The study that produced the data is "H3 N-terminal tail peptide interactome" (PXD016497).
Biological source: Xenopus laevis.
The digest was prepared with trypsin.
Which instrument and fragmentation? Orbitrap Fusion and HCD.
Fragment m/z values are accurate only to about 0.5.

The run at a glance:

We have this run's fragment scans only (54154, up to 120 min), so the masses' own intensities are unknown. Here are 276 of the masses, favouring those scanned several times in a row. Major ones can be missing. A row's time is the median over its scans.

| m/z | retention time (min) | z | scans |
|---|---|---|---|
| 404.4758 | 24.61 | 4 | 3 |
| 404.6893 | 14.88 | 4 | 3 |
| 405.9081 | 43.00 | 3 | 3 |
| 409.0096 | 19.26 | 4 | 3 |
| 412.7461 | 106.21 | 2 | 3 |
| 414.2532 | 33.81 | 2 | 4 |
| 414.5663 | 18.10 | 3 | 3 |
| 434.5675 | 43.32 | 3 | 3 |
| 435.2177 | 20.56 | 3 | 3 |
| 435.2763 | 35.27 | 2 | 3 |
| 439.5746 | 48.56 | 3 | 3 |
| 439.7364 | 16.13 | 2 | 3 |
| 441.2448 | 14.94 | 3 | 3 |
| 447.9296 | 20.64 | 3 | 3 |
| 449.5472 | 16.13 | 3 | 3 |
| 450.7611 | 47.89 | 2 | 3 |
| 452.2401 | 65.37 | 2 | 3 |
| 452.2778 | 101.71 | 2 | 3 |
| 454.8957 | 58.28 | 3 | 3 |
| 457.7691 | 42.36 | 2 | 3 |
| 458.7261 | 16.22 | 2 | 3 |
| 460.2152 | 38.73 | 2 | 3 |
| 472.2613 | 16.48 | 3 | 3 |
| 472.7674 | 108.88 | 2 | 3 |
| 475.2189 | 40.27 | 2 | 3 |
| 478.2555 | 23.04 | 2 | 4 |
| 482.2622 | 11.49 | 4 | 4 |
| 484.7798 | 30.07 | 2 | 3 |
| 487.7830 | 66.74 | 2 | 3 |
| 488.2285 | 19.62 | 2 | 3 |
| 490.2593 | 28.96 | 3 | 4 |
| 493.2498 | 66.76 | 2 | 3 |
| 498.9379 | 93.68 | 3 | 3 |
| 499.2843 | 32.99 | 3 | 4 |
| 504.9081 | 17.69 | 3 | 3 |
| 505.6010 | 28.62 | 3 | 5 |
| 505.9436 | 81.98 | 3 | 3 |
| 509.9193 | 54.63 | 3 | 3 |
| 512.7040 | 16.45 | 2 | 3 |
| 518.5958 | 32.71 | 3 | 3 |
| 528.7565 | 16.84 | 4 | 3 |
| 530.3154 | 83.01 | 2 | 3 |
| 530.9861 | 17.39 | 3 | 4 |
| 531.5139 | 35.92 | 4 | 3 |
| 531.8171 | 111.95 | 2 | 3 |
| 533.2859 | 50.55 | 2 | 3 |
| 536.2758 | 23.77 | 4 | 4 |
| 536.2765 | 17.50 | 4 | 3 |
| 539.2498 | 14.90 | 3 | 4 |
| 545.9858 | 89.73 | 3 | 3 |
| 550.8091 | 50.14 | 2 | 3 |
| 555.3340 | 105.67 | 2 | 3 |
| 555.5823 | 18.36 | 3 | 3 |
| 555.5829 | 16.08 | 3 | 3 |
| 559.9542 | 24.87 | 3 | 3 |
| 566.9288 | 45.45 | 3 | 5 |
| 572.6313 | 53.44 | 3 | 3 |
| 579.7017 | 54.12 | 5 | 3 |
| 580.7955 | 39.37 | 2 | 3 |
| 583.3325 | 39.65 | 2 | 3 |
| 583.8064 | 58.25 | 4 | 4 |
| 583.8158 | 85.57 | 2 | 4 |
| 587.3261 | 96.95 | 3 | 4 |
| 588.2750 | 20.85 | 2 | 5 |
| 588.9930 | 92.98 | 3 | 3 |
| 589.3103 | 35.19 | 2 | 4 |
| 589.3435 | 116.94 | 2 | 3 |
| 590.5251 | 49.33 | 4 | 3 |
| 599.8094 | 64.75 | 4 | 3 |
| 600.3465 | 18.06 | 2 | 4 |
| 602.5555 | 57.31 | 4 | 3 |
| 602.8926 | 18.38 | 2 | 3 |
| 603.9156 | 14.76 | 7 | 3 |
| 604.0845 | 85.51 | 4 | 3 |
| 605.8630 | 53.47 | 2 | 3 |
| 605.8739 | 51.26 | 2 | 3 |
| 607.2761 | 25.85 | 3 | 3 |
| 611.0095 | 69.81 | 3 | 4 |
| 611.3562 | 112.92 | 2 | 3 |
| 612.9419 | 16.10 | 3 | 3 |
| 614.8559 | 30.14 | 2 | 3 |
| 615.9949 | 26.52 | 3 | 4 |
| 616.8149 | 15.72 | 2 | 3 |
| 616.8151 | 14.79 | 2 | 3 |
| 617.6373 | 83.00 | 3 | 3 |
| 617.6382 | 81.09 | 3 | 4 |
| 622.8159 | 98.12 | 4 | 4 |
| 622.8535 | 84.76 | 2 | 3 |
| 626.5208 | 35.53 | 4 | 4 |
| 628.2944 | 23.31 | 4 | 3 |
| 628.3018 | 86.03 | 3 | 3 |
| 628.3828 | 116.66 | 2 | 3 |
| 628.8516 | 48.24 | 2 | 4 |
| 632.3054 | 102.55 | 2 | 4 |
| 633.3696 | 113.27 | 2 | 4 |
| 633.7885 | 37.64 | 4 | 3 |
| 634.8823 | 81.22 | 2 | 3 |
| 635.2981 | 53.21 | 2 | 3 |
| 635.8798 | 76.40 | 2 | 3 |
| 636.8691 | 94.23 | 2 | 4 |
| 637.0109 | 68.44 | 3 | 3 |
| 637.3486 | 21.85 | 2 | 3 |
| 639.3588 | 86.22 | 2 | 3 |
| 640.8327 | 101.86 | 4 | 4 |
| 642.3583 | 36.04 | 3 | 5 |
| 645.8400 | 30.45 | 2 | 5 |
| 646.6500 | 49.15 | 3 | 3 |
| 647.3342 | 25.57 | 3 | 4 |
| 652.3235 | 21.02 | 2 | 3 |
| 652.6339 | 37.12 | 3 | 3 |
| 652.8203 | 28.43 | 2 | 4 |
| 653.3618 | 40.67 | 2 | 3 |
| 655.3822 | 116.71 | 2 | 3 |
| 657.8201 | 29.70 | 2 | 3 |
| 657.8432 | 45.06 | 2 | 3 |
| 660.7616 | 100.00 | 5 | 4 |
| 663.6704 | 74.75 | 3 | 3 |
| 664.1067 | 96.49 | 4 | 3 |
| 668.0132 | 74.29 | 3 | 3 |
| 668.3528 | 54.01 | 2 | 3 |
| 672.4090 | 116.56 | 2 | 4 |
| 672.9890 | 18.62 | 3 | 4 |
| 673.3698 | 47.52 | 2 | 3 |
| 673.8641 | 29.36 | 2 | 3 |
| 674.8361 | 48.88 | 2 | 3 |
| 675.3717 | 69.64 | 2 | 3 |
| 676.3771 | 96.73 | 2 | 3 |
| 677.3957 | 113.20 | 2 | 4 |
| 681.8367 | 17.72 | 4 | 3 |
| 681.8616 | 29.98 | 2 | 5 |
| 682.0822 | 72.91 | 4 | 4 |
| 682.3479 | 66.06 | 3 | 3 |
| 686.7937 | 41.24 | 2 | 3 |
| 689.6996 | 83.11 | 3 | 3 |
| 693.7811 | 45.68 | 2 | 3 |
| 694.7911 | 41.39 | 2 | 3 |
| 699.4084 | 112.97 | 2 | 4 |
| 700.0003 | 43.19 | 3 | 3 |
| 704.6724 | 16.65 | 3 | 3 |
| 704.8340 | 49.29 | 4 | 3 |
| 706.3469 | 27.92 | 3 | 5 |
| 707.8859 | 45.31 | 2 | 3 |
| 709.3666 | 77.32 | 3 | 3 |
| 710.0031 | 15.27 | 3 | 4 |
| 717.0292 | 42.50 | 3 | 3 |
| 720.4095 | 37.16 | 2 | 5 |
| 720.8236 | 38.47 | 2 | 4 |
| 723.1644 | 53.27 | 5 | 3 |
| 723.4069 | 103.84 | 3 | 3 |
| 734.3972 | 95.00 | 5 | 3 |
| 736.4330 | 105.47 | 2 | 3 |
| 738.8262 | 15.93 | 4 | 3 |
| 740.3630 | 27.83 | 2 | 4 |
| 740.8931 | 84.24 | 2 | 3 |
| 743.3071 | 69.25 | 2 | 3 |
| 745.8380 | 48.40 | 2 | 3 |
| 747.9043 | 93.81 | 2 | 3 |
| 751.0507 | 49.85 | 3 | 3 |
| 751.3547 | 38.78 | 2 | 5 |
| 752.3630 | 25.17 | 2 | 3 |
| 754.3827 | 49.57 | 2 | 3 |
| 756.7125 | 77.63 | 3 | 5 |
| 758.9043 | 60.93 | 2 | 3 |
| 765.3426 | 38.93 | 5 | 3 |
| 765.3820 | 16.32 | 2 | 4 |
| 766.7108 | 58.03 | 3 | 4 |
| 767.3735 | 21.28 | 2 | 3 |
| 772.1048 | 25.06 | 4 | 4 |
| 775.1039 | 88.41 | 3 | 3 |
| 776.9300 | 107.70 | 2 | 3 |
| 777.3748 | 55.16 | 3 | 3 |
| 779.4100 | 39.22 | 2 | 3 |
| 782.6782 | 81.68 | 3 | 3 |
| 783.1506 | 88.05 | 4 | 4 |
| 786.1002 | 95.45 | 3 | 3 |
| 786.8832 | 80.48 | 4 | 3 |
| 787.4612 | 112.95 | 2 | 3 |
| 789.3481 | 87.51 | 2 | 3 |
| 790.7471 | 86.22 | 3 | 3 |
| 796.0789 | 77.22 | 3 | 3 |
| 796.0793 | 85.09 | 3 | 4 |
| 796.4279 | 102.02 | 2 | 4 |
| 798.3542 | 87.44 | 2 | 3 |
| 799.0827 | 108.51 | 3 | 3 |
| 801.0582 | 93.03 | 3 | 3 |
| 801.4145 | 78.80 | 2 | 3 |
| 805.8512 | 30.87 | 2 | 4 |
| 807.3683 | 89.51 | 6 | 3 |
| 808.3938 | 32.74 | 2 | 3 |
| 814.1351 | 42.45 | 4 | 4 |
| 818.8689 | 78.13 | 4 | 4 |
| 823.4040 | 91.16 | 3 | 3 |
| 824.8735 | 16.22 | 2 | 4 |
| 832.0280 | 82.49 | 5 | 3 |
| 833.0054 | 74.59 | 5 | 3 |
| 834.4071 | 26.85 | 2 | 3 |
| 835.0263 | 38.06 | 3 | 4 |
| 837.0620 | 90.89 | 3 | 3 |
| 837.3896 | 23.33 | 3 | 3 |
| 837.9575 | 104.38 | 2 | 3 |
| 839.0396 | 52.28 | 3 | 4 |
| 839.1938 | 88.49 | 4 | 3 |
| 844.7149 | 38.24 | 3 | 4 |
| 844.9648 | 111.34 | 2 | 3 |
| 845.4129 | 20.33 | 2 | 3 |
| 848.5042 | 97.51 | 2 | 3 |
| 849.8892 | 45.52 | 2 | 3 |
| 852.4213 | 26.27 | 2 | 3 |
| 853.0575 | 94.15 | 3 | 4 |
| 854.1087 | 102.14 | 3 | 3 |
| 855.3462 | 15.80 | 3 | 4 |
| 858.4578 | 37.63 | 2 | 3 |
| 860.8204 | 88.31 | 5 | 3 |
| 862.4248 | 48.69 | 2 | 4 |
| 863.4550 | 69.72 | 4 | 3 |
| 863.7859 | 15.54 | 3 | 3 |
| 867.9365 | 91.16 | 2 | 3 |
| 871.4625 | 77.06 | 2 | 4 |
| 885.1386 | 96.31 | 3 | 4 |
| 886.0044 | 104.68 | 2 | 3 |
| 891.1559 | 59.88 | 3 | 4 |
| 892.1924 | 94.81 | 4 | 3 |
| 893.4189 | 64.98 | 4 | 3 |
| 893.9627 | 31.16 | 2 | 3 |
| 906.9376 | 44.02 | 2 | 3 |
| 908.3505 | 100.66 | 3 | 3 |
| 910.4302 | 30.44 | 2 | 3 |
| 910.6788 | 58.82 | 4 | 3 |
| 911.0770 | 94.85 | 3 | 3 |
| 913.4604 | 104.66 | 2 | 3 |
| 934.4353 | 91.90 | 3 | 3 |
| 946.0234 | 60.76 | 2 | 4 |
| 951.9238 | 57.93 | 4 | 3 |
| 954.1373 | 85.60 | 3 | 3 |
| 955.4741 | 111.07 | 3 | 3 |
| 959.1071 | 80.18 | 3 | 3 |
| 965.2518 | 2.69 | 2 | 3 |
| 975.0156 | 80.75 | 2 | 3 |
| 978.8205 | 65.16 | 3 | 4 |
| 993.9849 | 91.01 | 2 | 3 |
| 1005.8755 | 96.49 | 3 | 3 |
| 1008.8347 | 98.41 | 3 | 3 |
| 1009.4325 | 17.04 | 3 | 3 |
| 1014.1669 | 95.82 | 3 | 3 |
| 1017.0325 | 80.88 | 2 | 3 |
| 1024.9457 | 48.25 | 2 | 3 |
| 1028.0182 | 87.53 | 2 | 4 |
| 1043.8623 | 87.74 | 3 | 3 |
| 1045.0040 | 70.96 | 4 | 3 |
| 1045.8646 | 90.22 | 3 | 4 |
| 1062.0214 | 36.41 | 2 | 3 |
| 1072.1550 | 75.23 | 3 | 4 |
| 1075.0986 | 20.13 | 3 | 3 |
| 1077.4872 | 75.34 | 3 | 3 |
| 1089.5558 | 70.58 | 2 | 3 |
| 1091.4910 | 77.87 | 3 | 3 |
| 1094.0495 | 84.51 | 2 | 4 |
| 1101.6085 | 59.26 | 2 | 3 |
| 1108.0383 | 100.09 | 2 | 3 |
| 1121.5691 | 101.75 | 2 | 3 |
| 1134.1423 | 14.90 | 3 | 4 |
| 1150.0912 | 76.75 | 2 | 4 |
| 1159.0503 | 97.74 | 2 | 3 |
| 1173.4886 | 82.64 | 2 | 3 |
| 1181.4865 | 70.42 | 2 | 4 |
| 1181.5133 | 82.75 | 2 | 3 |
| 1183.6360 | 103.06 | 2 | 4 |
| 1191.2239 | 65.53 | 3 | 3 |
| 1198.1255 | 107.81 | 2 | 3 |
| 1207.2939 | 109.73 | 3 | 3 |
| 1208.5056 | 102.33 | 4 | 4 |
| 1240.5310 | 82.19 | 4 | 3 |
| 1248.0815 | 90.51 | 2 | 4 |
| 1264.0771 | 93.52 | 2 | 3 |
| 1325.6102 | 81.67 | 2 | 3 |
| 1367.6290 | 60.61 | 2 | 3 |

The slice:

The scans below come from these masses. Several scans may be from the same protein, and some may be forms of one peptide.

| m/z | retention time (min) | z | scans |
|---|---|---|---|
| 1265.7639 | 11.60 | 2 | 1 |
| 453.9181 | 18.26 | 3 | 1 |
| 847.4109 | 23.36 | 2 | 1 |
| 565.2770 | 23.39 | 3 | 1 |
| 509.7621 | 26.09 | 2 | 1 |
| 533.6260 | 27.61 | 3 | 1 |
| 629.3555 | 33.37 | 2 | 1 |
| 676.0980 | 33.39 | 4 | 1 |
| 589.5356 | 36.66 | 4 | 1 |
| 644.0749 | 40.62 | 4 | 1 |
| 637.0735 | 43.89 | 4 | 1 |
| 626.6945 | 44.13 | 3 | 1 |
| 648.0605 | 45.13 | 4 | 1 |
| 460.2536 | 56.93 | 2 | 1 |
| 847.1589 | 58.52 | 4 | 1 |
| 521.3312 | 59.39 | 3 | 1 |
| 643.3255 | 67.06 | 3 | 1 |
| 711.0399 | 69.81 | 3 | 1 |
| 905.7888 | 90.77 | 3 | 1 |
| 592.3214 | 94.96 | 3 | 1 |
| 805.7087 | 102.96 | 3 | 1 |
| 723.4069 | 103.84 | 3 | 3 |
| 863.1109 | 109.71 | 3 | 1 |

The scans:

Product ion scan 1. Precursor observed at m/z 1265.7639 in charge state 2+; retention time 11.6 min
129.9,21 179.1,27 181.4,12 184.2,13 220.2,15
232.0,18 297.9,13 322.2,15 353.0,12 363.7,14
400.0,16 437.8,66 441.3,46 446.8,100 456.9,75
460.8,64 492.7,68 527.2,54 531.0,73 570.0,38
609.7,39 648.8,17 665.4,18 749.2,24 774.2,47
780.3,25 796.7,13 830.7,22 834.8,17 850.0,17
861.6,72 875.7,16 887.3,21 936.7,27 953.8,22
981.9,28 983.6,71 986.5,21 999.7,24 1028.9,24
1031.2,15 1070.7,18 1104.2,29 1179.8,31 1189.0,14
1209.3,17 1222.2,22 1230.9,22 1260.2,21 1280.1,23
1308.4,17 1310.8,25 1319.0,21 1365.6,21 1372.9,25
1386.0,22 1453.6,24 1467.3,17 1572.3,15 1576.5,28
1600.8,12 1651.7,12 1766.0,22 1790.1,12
Peaks accounted for: nothing assigned
Best candidate: unknown

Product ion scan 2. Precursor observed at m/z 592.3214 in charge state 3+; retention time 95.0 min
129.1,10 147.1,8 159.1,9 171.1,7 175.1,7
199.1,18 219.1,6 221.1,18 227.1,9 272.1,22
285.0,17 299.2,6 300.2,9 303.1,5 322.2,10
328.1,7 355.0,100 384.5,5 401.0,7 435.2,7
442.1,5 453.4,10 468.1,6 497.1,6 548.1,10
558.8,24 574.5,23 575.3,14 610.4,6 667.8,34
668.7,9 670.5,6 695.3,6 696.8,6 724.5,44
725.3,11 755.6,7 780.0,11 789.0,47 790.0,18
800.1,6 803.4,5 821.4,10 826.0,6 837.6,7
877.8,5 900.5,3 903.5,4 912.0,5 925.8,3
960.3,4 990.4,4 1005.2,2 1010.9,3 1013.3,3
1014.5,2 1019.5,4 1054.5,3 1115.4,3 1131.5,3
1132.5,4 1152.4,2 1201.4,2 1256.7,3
Peaks accounted for: 159.1 imm. W | 171.1 a2 | 175.1 y1 | 199.1 b2 | 221.1 b4²⁺ | 300.2 a3 | 322.2 y2 | 328.1 b3 | 435.2 b7²⁺ | 558.8 y13³⁺ | 667.8 y10²⁺ | 724.5 y11²⁺ | 780.0 y12-H2O²⁺ | 789.0 y12²⁺ | 837.6 y13²⁺
Best candidate: TPELWLESVRLEFR
Assignment confidence: very strong

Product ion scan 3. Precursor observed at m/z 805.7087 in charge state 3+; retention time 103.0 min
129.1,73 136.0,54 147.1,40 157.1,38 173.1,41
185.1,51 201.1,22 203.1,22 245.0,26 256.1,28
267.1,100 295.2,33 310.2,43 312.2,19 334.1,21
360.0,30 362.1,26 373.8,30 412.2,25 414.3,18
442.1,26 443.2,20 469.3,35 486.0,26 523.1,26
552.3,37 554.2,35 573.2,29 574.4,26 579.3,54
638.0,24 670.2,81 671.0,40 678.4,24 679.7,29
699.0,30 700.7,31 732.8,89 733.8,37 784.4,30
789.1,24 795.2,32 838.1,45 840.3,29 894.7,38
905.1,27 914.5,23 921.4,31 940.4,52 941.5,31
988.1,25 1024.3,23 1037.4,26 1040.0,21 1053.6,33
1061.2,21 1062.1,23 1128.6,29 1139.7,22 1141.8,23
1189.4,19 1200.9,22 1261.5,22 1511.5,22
Peaks accounted for: 129.1 y1-H2O | 136.0 imm. Y | 147.1 y1 | 267.1 a2 | 295.2 b2 | 310.2 y2 | 442.1 b3 | 554.2 y4 | 699.0 y11²⁺ | 838.1 y13²⁺ | 894.7 y14²⁺ | 940.4 y7 | 941.5 y7 isotope | 1053.6 y8 or b17²⁺ | 1061.2 y17²⁺ | 1511.5 y12
Best candidate: M(+15.99)FFDALYDEDVIKEEPFYK
Assignment confidence: very strong

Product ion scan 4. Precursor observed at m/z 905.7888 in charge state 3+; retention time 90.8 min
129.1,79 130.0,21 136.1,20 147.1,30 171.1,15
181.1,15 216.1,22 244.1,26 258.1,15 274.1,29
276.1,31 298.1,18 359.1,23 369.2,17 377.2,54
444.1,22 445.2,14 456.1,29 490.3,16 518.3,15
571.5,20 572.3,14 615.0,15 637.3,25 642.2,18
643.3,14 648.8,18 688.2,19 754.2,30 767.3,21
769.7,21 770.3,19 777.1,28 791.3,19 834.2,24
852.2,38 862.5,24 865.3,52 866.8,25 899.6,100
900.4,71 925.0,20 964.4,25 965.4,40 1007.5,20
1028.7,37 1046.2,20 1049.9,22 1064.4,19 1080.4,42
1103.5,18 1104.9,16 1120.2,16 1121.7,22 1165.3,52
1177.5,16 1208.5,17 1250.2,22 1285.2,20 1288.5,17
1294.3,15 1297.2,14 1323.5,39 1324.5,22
Peaks accounted for: 129.1 y1-H2O | 147.1 y1 | 258.1 y2-H2O | 274.1 b3 | 276.1 y2 | 359.1 y3-H2O or a4 | 369.2 b4-H2O | 377.2 y3 | 456.1 b5-H2O | 490.3 y4 | 637.3 y5 | 642.2 b6-H2O | 754.2 b13²⁺ | 770.3 b7-H2O or y13²⁺ | 777.1 y19³⁺ | 852.2 y7 | 964.4 y16²⁺ | 965.4 y8 | 1028.7 y17²⁺ | 1064.4 b9 | 1080.4 y9 | 1121.7 y18²⁺ | 1165.3 y19²⁺ | 1177.5 b10 | 1208.5 y10 | 1250.2 y21²⁺ | 1285.2 b22²⁺ | 1323.5 y11 | 1324.5 y11 isotope
Best candidate: ESGLSWKEFLSKDQDINTFITEK
Assignment confidence: very strong

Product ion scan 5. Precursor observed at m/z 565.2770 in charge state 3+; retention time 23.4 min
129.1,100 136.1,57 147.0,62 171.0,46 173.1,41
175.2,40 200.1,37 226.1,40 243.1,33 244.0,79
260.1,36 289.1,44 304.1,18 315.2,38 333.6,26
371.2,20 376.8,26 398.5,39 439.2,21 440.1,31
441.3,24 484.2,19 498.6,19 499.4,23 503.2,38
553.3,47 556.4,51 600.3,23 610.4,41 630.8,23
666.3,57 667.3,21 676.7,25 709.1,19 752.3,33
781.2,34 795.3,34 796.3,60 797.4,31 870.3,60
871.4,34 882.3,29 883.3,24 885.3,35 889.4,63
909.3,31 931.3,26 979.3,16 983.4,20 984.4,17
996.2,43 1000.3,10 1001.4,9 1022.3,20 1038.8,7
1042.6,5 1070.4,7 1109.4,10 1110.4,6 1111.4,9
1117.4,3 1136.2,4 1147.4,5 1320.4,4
Peaks accounted for: 136.1 imm. Y | 175.2 y1 | 243.1 b2 | 304.1 y2 | 333.6 y5²⁺ | 439.2 b4-H2O | 498.6 y8²⁺ | 503.2 y4 | 666.3 y5 | 667.3 y5 isotope | 676.7 y11²⁺ | 781.2 y6 | 882.3 y7 | 979.3 y8-NH3 | 996.2 y8 | 1109.4 y9 | 1110.4 y9 isotope
Best candidate: QNVDQLNTDYAKER
Assignment confidence: very strong

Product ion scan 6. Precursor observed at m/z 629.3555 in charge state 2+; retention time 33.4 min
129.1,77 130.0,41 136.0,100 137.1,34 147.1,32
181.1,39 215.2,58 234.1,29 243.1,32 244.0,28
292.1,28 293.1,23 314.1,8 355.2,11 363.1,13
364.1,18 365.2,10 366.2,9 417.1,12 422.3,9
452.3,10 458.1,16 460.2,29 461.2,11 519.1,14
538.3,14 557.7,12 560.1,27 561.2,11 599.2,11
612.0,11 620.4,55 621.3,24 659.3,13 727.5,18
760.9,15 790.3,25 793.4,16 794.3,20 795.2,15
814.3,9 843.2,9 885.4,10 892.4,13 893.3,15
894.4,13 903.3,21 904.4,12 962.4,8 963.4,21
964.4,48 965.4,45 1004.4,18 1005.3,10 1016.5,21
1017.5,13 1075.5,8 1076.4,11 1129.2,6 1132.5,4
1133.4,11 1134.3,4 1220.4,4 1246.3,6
Peaks accounted for: 129.1 y1-H2O | 147.1 y1 | 234.1 y2 | 355.2 b3 | 363.1 y3 | 452.3 y8²⁺ | 460.2 y4 | 461.2 y4 isotope | 620.4 precursor-H2O²⁺ | 885.4 y8-H2O | 903.3 y8 | 904.4 y8 isotope | 1016.5 y9 | 1017.5 y9 isotope
Best candidate: KLLTNEVPESK
Assignment confidence: strong

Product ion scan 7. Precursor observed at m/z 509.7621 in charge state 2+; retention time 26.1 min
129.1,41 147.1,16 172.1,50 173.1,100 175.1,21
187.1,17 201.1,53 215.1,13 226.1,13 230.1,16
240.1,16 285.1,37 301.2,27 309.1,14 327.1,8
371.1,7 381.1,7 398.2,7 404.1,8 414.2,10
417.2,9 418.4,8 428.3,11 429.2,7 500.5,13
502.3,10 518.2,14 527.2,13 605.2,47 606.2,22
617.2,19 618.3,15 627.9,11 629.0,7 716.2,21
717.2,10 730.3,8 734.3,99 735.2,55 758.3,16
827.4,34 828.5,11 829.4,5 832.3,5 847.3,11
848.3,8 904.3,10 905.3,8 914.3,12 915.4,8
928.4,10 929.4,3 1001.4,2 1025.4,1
Peaks accounted for: 172.1 b2 | 175.1 y1 | 285.1 b3 | 414.2 b4 | 417.2 y3 | 518.2 y4 | 605.2 y5 | 606.2 y5 isotope | 734.3 y6 | 735.2 y6 isotope | 847.3 y7 | 904.3 y8
Best candidate: NGIESTLER
Assignment confidence: very strong

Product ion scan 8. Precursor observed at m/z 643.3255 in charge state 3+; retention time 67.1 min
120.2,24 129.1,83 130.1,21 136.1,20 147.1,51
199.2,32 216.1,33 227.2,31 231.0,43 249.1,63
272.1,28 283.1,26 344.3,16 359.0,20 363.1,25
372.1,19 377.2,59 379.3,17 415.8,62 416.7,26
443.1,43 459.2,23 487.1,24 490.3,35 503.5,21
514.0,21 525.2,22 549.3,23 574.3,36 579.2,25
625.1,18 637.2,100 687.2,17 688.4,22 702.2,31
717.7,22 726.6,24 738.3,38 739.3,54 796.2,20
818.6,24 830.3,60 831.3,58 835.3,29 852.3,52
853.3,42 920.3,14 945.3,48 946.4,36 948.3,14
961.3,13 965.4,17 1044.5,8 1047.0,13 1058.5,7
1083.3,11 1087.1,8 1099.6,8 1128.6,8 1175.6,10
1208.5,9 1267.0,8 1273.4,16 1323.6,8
Relative to scan 4, the neutral mass is about 787.39 Da lighter. Recurring here: scan 4's y1, y3, y4, y7, y8, y10 and y11.
Peaks accounted for: 129.1 y1-H2O | 147.1 y1 | 249.1 a2 | 372.1 b3-H2O | 377.2 y3 | 459.2 b4-H2O | 490.3 y4 | 702.2 b6-H2O | 726.6 y12²⁺ | 738.3 y6 | 830.3 b7-H2O | 835.3 y7-NH3 | 852.3 y7 | 965.4 y8 | 1058.5 b9-H2O | 1208.5 y10 | 1323.6 y11
Best candidate: EFLSKDQDINTFITEK
Assignment confidence: very strong

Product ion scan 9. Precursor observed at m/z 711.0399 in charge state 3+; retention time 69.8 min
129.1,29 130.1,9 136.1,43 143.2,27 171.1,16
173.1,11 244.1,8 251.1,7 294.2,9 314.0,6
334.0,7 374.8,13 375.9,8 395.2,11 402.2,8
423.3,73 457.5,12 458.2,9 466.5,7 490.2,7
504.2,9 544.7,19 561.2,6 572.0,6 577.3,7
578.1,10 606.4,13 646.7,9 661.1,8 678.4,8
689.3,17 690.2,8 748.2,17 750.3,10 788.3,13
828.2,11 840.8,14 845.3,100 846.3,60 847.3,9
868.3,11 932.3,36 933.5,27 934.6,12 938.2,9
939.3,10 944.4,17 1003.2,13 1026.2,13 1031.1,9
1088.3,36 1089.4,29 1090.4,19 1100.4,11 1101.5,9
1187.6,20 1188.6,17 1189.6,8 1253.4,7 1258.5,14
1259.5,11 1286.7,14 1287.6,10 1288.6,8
Peaks accounted for: 129.1 a1 | 374.8 y7²⁺ | 423.3 y8²⁺ | 490.2 b4 | 504.2 y5 | 544.7 b11²⁺ | 561.2 b5 | 689.3 b6 | 690.2 b6 isotope | 748.2 y7 | 788.3 b7 | 845.3 y8 | 846.3 y8 isotope | 932.3 b9 | 933.5 b9 isotope | 944.4 y9 | 1088.3 b11 | 1089.4 b11 isotope | 1100.4 y11 | 1101.5 y11 isotope | 1187.6 b12 | 1188.6 b12 isotope | 1286.7 b13 | 1287.6 b13 isotope
Best candidate: RAFDAQVSGVGVVPPFSANGR
Assignment confidence: very strong

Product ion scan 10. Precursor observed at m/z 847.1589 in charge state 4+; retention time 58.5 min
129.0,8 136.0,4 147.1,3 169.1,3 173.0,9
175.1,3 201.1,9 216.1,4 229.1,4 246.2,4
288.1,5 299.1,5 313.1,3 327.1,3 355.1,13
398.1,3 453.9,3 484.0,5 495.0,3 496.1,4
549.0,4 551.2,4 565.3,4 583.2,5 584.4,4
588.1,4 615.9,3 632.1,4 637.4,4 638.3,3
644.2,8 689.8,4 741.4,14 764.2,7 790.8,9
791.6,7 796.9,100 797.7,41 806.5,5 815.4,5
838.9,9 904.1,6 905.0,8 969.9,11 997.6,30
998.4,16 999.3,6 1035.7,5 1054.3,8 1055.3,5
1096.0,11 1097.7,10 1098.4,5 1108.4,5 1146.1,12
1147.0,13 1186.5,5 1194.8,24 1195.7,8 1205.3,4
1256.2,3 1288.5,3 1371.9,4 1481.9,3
Peaks accounted for: 173.0 a2 | 175.1 y1 | 201.1 b2 | 288.1 b3 | 398.1 b4-H2O | 644.2 b6 | 741.4 b7 | 790.8 y21-H2O³⁺ | 796.9 y21³⁺ | 997.6 y17²⁺ | 1054.3 y18²⁺ | 1097.7 y19²⁺ | 1194.8 y21²⁺ | 1371.9 y25²⁺ | 1481.9 y12
Best candidate: SLSQPMPAGEPPSLGENPDGLSQEQLEHRER
Assignment confidence: very strong

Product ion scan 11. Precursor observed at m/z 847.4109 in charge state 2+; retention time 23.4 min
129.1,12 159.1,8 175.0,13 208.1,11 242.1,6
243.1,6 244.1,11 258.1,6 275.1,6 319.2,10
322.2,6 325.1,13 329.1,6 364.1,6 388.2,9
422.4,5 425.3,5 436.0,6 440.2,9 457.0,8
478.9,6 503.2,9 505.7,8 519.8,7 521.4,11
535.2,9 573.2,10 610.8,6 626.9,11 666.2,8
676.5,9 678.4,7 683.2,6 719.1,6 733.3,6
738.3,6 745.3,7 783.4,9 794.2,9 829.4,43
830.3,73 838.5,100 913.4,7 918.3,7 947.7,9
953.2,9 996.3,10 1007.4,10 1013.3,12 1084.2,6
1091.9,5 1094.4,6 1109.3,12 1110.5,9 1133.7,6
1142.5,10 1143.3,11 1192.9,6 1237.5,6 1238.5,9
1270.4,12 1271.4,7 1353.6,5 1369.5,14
Same neutral mass as scan 5, in a different charge state and at about the same time. Shared peaks include that scan's y1, y4, y5, y8 and y9.
Peaks accounted for: 175.0 y1 | 325.1 b3-NH3 | 440.2 b4-NH3 | 457.0 b4 | 503.2 y4 | 666.2 y5 | 783.4 y13²⁺ | 794.2 b7-H2O | 838.5 precursor-H2O²⁺ | 913.4 b8 | 996.3 y8 | 1109.3 y9 | 1110.5 y9 isotope | 1237.5 y10
Best candidate: QNVDQLNTDYAKER
Assignment confidence: very strong

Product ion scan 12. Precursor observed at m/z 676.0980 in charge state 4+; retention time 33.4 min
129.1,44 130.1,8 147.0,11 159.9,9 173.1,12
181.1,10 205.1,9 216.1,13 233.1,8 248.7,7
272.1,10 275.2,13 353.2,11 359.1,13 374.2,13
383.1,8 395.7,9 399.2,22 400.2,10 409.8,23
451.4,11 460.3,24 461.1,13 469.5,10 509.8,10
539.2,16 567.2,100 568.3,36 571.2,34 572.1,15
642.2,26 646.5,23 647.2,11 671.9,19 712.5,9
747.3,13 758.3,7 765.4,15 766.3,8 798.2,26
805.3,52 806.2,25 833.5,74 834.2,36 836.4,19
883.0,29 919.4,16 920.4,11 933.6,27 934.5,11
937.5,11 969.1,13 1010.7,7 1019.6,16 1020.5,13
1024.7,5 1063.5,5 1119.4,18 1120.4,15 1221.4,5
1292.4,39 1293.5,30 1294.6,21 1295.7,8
Peaks accounted for: 129.1 a1 | 147.0 y1 | 248.7 b4²⁺ | 275.2 y2 | 383.1 b7²⁺ | 399.2 b3 | 469.5 b9²⁺ | 539.2 a5 | 567.2 b5 | 568.3 b5 isotope | 671.9 precursor-H2O⁴⁺ | 712.5 y20³⁺ | 747.3 b7-H2O | 765.4 b7 | 766.3 b7 isotope | 798.2 y14²⁺ | 833.5 y15²⁺ | 836.4 b8 | 883.0 y16²⁺ | 919.4 b9-H2O | 920.4 b9-H2O isotope | 933.6 y17²⁺ | 937.5 b9 | 969.1 y18²⁺ | 1010.7 y19-H2O²⁺ | 1019.6 y19²⁺ or b20-H2O²⁺ | 1292.4 y11 | 1293.5 y11 isotope
Best candidate: REIPAPTATVASSKPSMSEDELEKK
Assignment confidence: very strong

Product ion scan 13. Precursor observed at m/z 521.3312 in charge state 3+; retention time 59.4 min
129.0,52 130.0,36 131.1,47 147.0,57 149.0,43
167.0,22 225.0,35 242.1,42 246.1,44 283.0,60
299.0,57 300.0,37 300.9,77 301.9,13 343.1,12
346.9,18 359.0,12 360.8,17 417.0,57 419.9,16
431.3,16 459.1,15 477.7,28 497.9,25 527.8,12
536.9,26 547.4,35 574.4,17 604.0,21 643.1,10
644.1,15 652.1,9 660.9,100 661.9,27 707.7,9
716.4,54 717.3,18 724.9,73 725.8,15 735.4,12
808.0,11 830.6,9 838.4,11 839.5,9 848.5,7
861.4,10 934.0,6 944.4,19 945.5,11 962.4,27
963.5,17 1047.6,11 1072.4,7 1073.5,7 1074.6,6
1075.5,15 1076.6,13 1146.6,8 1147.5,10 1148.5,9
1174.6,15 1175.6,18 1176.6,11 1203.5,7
Peaks accounted for: 129.0 y1-H2O | 147.0 y1 | 242.1 b2 | 246.1 y2 | 359.0 y3 | 419.9 y8²⁺ | 497.9 y9²⁺ | 547.4 y10²⁺ | 604.0 y11²⁺ | 660.9 y12²⁺ | 724.9 y13²⁺ | 838.4 y8 | 1203.5 b11
Best candidate: IQNLVRPPLATIVK
Assignment confidence: very strong

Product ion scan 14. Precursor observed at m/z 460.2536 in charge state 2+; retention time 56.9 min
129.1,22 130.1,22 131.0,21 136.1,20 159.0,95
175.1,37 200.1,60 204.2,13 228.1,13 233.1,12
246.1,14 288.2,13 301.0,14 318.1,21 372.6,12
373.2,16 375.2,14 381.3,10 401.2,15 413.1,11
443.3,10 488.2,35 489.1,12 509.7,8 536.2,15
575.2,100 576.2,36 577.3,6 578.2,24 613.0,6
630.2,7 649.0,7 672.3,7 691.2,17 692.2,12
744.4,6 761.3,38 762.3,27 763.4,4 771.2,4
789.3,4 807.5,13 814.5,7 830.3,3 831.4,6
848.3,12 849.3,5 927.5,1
Peaks accounted for: 175.1 y1 | 288.2 y2 | 381.3 y6²⁺ | 401.2 y3 | 488.2 y4 | 489.1 y4 isotope | 575.2 y5 | 576.2 y5 isotope | 744.4 y6-NH3 | 761.3 y6 | 830.3 y7-H2O | 831.4 y7-NH3 | 848.3 y7 | 849.3 y7 isotope
Best candidate: ASWSSLLR
Assignment confidence: very strong

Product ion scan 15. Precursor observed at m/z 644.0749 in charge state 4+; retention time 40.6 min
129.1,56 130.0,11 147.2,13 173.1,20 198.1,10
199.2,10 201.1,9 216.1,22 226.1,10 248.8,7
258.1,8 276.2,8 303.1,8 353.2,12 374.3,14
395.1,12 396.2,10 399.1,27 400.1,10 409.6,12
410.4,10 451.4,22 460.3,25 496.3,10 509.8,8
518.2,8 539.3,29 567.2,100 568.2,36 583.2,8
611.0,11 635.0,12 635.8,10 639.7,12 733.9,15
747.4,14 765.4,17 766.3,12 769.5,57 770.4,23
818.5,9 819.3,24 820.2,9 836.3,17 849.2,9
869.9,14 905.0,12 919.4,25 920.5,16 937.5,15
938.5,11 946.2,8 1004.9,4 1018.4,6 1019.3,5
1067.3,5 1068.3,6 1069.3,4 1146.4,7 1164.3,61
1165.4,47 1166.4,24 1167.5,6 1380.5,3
Relative to scan 12, the neutral mass is about 128.09 Da lighter. The peaks in common include scan 12's b3, b4²⁺, b5, b7, b8 and b9. Moved by the same mass, divided by the ion's charge: that scan's y11 to 1164.3 (y10 here), y14²⁺ to 733.9 (y13²⁺ here), y15²⁺ to 769.5 (y14²⁺ here), y18²⁺ to 905.0 (y17²⁺ here).
Peaks accounted for: 129.1 a1 or y1-H2O | 248.8 b4²⁺ | 399.1 b3 | 400.1 b3 isotope | 518.2 y4 | 567.2 b5 | 568.2 b5 isotope | 583.2 y10²⁺ | 639.7 precursor-H2O⁴⁺ | 733.9 y13²⁺ | 747.4 b7-H2O | 765.4 b7 | 769.5 y14²⁺ | 819.3 b8-NH3 or y15²⁺ | 836.3 b8 | 849.2 y7 | 905.0 y17²⁺ | 919.4 b9-H2O | 920.5 b9-H2O isotope | 937.5 b9 | 938.5 b9 isotope | 1018.4 b10-H2O | 1019.3 b10-H2O isotope | 1067.3 y9 | 1146.4 y10-H2O | 1164.3 y10 | 1165.4 y10 isotope
Best candidate: REIPAPTATVASSKPSMSEDELEK
Assignment confidence: very strong

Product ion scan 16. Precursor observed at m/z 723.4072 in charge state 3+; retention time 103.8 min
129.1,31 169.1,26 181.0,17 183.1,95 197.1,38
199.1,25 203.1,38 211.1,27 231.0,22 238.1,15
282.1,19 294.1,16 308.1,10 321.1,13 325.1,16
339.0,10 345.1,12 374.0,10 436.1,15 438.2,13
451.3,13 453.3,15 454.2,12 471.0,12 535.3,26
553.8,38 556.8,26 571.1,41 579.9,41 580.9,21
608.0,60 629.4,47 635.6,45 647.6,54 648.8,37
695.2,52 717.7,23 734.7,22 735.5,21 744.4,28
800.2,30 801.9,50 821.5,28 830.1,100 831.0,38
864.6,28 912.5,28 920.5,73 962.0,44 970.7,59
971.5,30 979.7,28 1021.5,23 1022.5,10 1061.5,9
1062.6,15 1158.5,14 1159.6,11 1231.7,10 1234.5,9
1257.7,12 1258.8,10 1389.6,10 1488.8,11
Peaks accounted for: nothing assigned
Best candidate: none found

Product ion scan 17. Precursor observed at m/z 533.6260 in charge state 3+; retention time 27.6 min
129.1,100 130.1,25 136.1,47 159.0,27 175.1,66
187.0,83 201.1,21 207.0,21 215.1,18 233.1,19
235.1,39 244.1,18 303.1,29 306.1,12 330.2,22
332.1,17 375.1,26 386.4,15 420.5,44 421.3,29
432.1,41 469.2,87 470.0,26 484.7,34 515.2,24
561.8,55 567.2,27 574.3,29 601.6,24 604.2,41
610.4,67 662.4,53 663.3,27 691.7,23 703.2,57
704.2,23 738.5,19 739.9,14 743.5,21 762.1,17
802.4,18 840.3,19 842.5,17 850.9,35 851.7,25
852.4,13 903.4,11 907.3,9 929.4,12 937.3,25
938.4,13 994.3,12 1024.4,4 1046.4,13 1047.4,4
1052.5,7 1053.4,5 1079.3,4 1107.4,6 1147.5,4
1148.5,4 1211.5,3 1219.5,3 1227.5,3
Peaks accounted for: 175.1 y1 | 201.1 b2 | 244.1 y2-H2O | 330.2 b3-H2O | 375.1 y3 | 420.5 y7²⁺ | 469.2 y8²⁺ | 604.2 y5 | 662.4 b6 | 663.3 b6 isotope | 703.2 y6 | 704.2 y6 isotope | 743.5 y13²⁺ | 840.3 y7 | 937.3 y8 | 938.4 y8 isotope | 1052.5 y9 | 1053.4 y9 isotope
Best candidate: ISFAKDPHVTQISR
Assignment confidence: very strong

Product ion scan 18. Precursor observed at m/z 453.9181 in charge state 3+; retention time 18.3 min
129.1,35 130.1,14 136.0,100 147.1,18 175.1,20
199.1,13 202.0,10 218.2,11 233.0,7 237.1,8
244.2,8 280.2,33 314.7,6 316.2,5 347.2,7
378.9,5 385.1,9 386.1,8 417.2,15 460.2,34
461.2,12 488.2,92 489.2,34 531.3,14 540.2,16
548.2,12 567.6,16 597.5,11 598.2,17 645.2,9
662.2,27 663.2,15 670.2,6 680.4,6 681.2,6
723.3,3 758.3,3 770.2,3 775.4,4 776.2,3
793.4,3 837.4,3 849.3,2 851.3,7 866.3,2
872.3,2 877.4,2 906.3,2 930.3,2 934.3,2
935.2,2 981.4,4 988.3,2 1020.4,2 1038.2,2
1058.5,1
Peaks accounted for: 129.1 a1 | 136.0 imm. Y | 147.1 y1 | 237.1 b2-NH3 | 347.2 y3 | 417.2 b3 | 460.2 a4 | 461.2 y4 | 488.2 b4 | 489.2 b4 isotope | 531.3 y5-NH3 | 548.2 y5 | 598.2 b11-H2O²⁺ | 662.2 y6 | 663.2 y6 isotope | 680.4 b6-H2O | 758.3 y7-NH3 | 775.4 y7 | 872.3 y8
Best candidate: RPYAPINSNSIK
Assignment confidence: very strong

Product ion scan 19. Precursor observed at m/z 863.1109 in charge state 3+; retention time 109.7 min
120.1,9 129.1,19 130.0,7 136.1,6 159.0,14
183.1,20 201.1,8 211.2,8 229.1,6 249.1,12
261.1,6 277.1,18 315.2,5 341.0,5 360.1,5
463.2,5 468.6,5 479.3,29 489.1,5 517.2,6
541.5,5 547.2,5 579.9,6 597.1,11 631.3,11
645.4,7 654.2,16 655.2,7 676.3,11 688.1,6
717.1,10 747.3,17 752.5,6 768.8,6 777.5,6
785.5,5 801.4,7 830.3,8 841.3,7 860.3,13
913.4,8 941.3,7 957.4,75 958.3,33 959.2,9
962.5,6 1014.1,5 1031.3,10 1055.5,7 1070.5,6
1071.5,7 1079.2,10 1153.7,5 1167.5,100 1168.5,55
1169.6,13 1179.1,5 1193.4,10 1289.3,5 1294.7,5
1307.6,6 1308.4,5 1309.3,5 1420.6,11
Peaks accounted for: 120.1 imm. F | 159.0 imm. W | 229.1 y2-NH3 | 249.1 a2 | 277.1 b2 | 463.2 b3 | 479.3 y9²⁺ | 547.2 y5 | 597.1 b9²⁺ | 654.2 b10²⁺ | 676.3 y6 | 688.1 b5 | 747.3 y7 | 860.3 y8 | 957.4 y9 | 958.3 y9 isotope | 1055.5 b18-H2O²⁺ | 1070.5 y10 | 1079.2 b8 | 1167.5 y11 | 1168.5 y11 isotope | 1193.4 b9 | 1307.6 b10 | 1308.4 b10 isotope | 1420.6 b11
Best candidate: FEWKPDFENNLPLPLAESTIAR
Assignment confidence: very strong

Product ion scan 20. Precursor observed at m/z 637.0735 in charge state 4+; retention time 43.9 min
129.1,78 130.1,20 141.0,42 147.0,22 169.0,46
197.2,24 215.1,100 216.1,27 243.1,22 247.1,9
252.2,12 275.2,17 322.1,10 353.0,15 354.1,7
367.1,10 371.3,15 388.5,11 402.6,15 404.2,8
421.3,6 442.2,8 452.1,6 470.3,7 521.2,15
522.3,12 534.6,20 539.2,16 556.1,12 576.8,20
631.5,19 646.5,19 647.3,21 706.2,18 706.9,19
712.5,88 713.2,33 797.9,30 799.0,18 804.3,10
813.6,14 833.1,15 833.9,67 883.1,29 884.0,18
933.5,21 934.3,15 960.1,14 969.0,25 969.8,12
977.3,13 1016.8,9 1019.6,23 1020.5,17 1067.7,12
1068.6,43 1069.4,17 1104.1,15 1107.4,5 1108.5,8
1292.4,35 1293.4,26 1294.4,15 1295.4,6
Against scan 12, this peptide measures about 156.10 Da lighter. Shared peaks include scan 12's y1, y2, y11, y14²⁺, y16²⁺, y18²⁺ and y20³⁺. Moved by the same mass: that scan's b3 to 243.1 (b2 here).
Peaks accounted for: 129.1 y1-H2O | 147.0 y1 | 215.1 a2 | 243.1 b2 | 275.2 y2 | 322.1 b3-H2O | 404.2 y3 | 556.1 y15³⁺ | 646.5 y18³⁺ or y5 | 712.5 y20³⁺ | 797.9 y14²⁺ | 883.1 y16²⁺ | 933.5 y17²⁺ or b10-H2O | 969.0 y18²⁺ | 977.3 y8 | 1019.6 y19²⁺ | 1107.4 b12-H2O | 1108.5 y9 | 1292.4 y11 | 1293.4 y11 isotope
Best candidate: EIPAPTATVASSKPSMSEDELEKK
Assignment confidence: very strong

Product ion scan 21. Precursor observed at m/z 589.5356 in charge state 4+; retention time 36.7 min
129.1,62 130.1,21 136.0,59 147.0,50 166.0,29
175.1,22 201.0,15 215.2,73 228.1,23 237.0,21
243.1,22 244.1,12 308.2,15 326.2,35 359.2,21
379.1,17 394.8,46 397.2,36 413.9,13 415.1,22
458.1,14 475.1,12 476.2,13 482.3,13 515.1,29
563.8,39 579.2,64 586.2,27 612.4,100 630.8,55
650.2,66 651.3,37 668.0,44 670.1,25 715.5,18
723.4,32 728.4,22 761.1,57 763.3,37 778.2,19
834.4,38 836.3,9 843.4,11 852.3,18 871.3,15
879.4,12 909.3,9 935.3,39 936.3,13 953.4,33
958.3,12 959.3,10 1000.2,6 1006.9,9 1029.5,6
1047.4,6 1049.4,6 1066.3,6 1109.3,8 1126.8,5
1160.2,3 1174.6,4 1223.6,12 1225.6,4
Peaks accounted for: 136.0 imm. Y | 147.0 a2 | 175.1 y1 or b2 | 359.2 y3 | 563.8 y10²⁺ | 612.4 y11²⁺ | 630.8 y17³⁺ | 670.1 y12²⁺ | 715.5 y6 | 763.3 b7-H2O | 843.4 y7 | 958.3 y8 | 1029.5 y9 | 1047.4 b19²⁺ | 1126.8 y10 | 1223.6 y11
Best candidate: SSYQSIDHVDPPADQDKLPSR
Assignment confidence: very strong

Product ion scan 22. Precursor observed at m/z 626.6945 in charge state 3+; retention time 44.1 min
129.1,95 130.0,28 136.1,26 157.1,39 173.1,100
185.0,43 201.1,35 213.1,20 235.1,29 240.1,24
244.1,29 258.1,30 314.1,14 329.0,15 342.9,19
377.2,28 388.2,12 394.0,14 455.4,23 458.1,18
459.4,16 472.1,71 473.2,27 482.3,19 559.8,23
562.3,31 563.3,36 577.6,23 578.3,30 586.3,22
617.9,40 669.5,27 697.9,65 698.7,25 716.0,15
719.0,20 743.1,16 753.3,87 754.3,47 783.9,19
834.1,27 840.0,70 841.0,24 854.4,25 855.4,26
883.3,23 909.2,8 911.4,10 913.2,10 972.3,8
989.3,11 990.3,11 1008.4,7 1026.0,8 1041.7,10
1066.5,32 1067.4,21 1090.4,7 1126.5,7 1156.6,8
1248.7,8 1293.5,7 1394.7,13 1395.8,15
Peaks accounted for: 157.1 a2 | 185.0 b2 | 314.1 b3 | 342.9 b6²⁺ | 377.2 y7²⁺ | 455.4 b8²⁺ | 472.1 y4 | 473.2 y4 isotope | 563.3 b10²⁺ | 719.0 y13²⁺ | 753.3 y7 | 754.3 y7 isotope | 854.4 y8 | 883.3 y16²⁺ | 909.2 b8 | 1066.5 y10 | 1067.4 y10 isotope | 1293.5 b12
Best candidate: IAEKEIKPDTPAIPSIR
Assignment confidence: very strong

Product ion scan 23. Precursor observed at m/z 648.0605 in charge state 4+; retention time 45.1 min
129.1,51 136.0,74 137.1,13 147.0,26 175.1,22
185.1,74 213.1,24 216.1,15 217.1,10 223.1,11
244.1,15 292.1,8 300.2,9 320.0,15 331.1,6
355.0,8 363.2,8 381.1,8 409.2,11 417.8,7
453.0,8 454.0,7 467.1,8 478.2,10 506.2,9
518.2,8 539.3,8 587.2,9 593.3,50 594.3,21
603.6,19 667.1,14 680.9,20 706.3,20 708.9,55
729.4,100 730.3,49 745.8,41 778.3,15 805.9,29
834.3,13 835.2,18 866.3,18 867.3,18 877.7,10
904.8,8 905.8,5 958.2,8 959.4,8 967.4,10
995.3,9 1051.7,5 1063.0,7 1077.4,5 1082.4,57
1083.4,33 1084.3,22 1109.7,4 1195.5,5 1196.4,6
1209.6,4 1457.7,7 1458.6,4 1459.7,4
Relative to scan 21, this peptide measures about 234.10 Da heavier. Shifted by that mass, divided by the ion's charge: scan 21's y3 to 593.3 (y5 here), y7 to 1077.4 (y9 here), y10²⁺ to 680.9 (y12²⁺ here), y11 to 1457.7 (y13 here), y11²⁺ to 729.4 (y13²⁺ here).
Peaks accounted for: 136.0 imm. Y | 147.0 a2 | 175.1 b2 | 320.0 b3-H2O | 409.2 y3 | 417.8 y7²⁺ | 478.2 y4-H2O | 539.3 y9²⁺ | 593.3 y5 | 594.3 y5 isotope | 603.6 y16³⁺ | 680.9 y12²⁺ | 706.3 y6 | 708.9 y19³⁺ | 729.4 y13²⁺ | 805.9 y21³⁺ | 834.3 y7 | 904.8 y16²⁺ | 1063.0 y19²⁺ | 1077.4 y9 | 1082.4 b20-H2O²⁺ or b20-NH3²⁺ | 1195.5 b22-H2O²⁺ | 1457.7 y13 | 1458.6 y13 isotope
Best candidate: SSYQSIDHVDPPADQDKLPSRAY
Assignment confidence: strong

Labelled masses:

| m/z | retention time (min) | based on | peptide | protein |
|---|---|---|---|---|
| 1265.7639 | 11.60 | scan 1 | unknown | - |
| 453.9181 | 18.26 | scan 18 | RPYAPINSNSIK | Metastasis-associated protein MTA2 (A0A974D313) |
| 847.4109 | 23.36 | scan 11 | QNVDQLNTDYAKER | Anillin (A0A8J1MYX5) |
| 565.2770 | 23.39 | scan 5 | QNVDQLNTDYAKER | Anillin (A0A8J1MYX5) |
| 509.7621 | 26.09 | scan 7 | NGIESTLER | eif4g1.L |
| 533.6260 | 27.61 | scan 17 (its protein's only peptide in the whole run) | ISFAKDPHVTQISR | thap4.S (rests on one peptide) |
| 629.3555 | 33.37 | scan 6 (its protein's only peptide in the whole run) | KLLTNEVPESK | ATP-dependent DNA helicase (A0A8J1KZ62) (rests on one peptide) |
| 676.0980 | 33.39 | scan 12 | REIPAPTATVASSKPSMSEDELEKK | eif4g1.L |
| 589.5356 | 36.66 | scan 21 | SSYQSIDHVDPPADQDKLPSR | agtrap.L |
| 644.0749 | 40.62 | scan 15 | REIPAPTATVASSKPSMSEDELEK | eif4g1.L |
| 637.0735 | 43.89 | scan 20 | EIPAPTATVASSKPSMSEDELEKK | eif4g1.L |
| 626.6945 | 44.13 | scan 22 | IAEKEIKPDTPAIPSIR | Anillin (A0A8J1MYX5) |
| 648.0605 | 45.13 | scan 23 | SSYQSIDHVDPPADQDKLPSRAY | agtrap.L |
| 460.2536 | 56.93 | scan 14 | ASWSSLLR | Anillin (A0A8J1MYX5) |
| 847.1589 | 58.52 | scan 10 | SLSQPMPAGEPPSLGENPDGLSQEQLEHRER | bcl9.S |
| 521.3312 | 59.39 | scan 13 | IQNLVRPPLATIVK | Metastasis-associated protein MTA2 (A0A974D313) |
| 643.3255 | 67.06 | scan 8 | EFLSKDQDINTFITEK | eif4g1.L |
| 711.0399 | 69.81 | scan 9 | RAFDAQVSGVGVVPPFSANGR | Metastasis-associated protein MTA2 (A0A974D313) |
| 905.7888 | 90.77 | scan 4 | ESGLSWKEFLSKDQDINTFITEK | eif4g1.L |
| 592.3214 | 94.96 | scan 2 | TPELWLESVRLEFR | Pre-mRNA-processing factor 6 (A0A974BX54) |
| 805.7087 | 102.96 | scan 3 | M(+15.99)FFDALYDEDVIKEEPFYK | eif4g1.L |
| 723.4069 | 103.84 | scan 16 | unknown | - |
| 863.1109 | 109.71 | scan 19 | FEWKPDFENNLPLPLAESTIAR | Anillin (A0A8J1MYX5) |

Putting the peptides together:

- Scans 3, 4, 7, 8, 12, 15 and 20: 7 peptides of Eukaryotic Translation initiation factor 4 gamma 1 isoform X1 (eif4g1.L, A0A8J0V8H5). These scans cover residues 1229-1253, 1289-1297, 1406-1428 and 1552-1570 of its 1606 residues.
- Scans 5, 11, 14, 19 and 22: 4 peptides of Anillin (LOC108714167, A0A8J1MYX5). These scans cover residues 67-91, 155-176 and 228-241 of its 909 residues.
- Scans 9, 13 and 18: 3 peptides of Metastasis-associated protein MTA2 (XELAEV_18022251mg, A0A974D313). These scans cover residues 533-544, 561-574 and 612-632 of its 724 residues.
- Scans 21 and 23: 2 peptides of Angiotensin 2 receptor associated protein L homeolog (agtrap.L, Q4V7T6). These scans cover residues 140-162 of its 162 residues.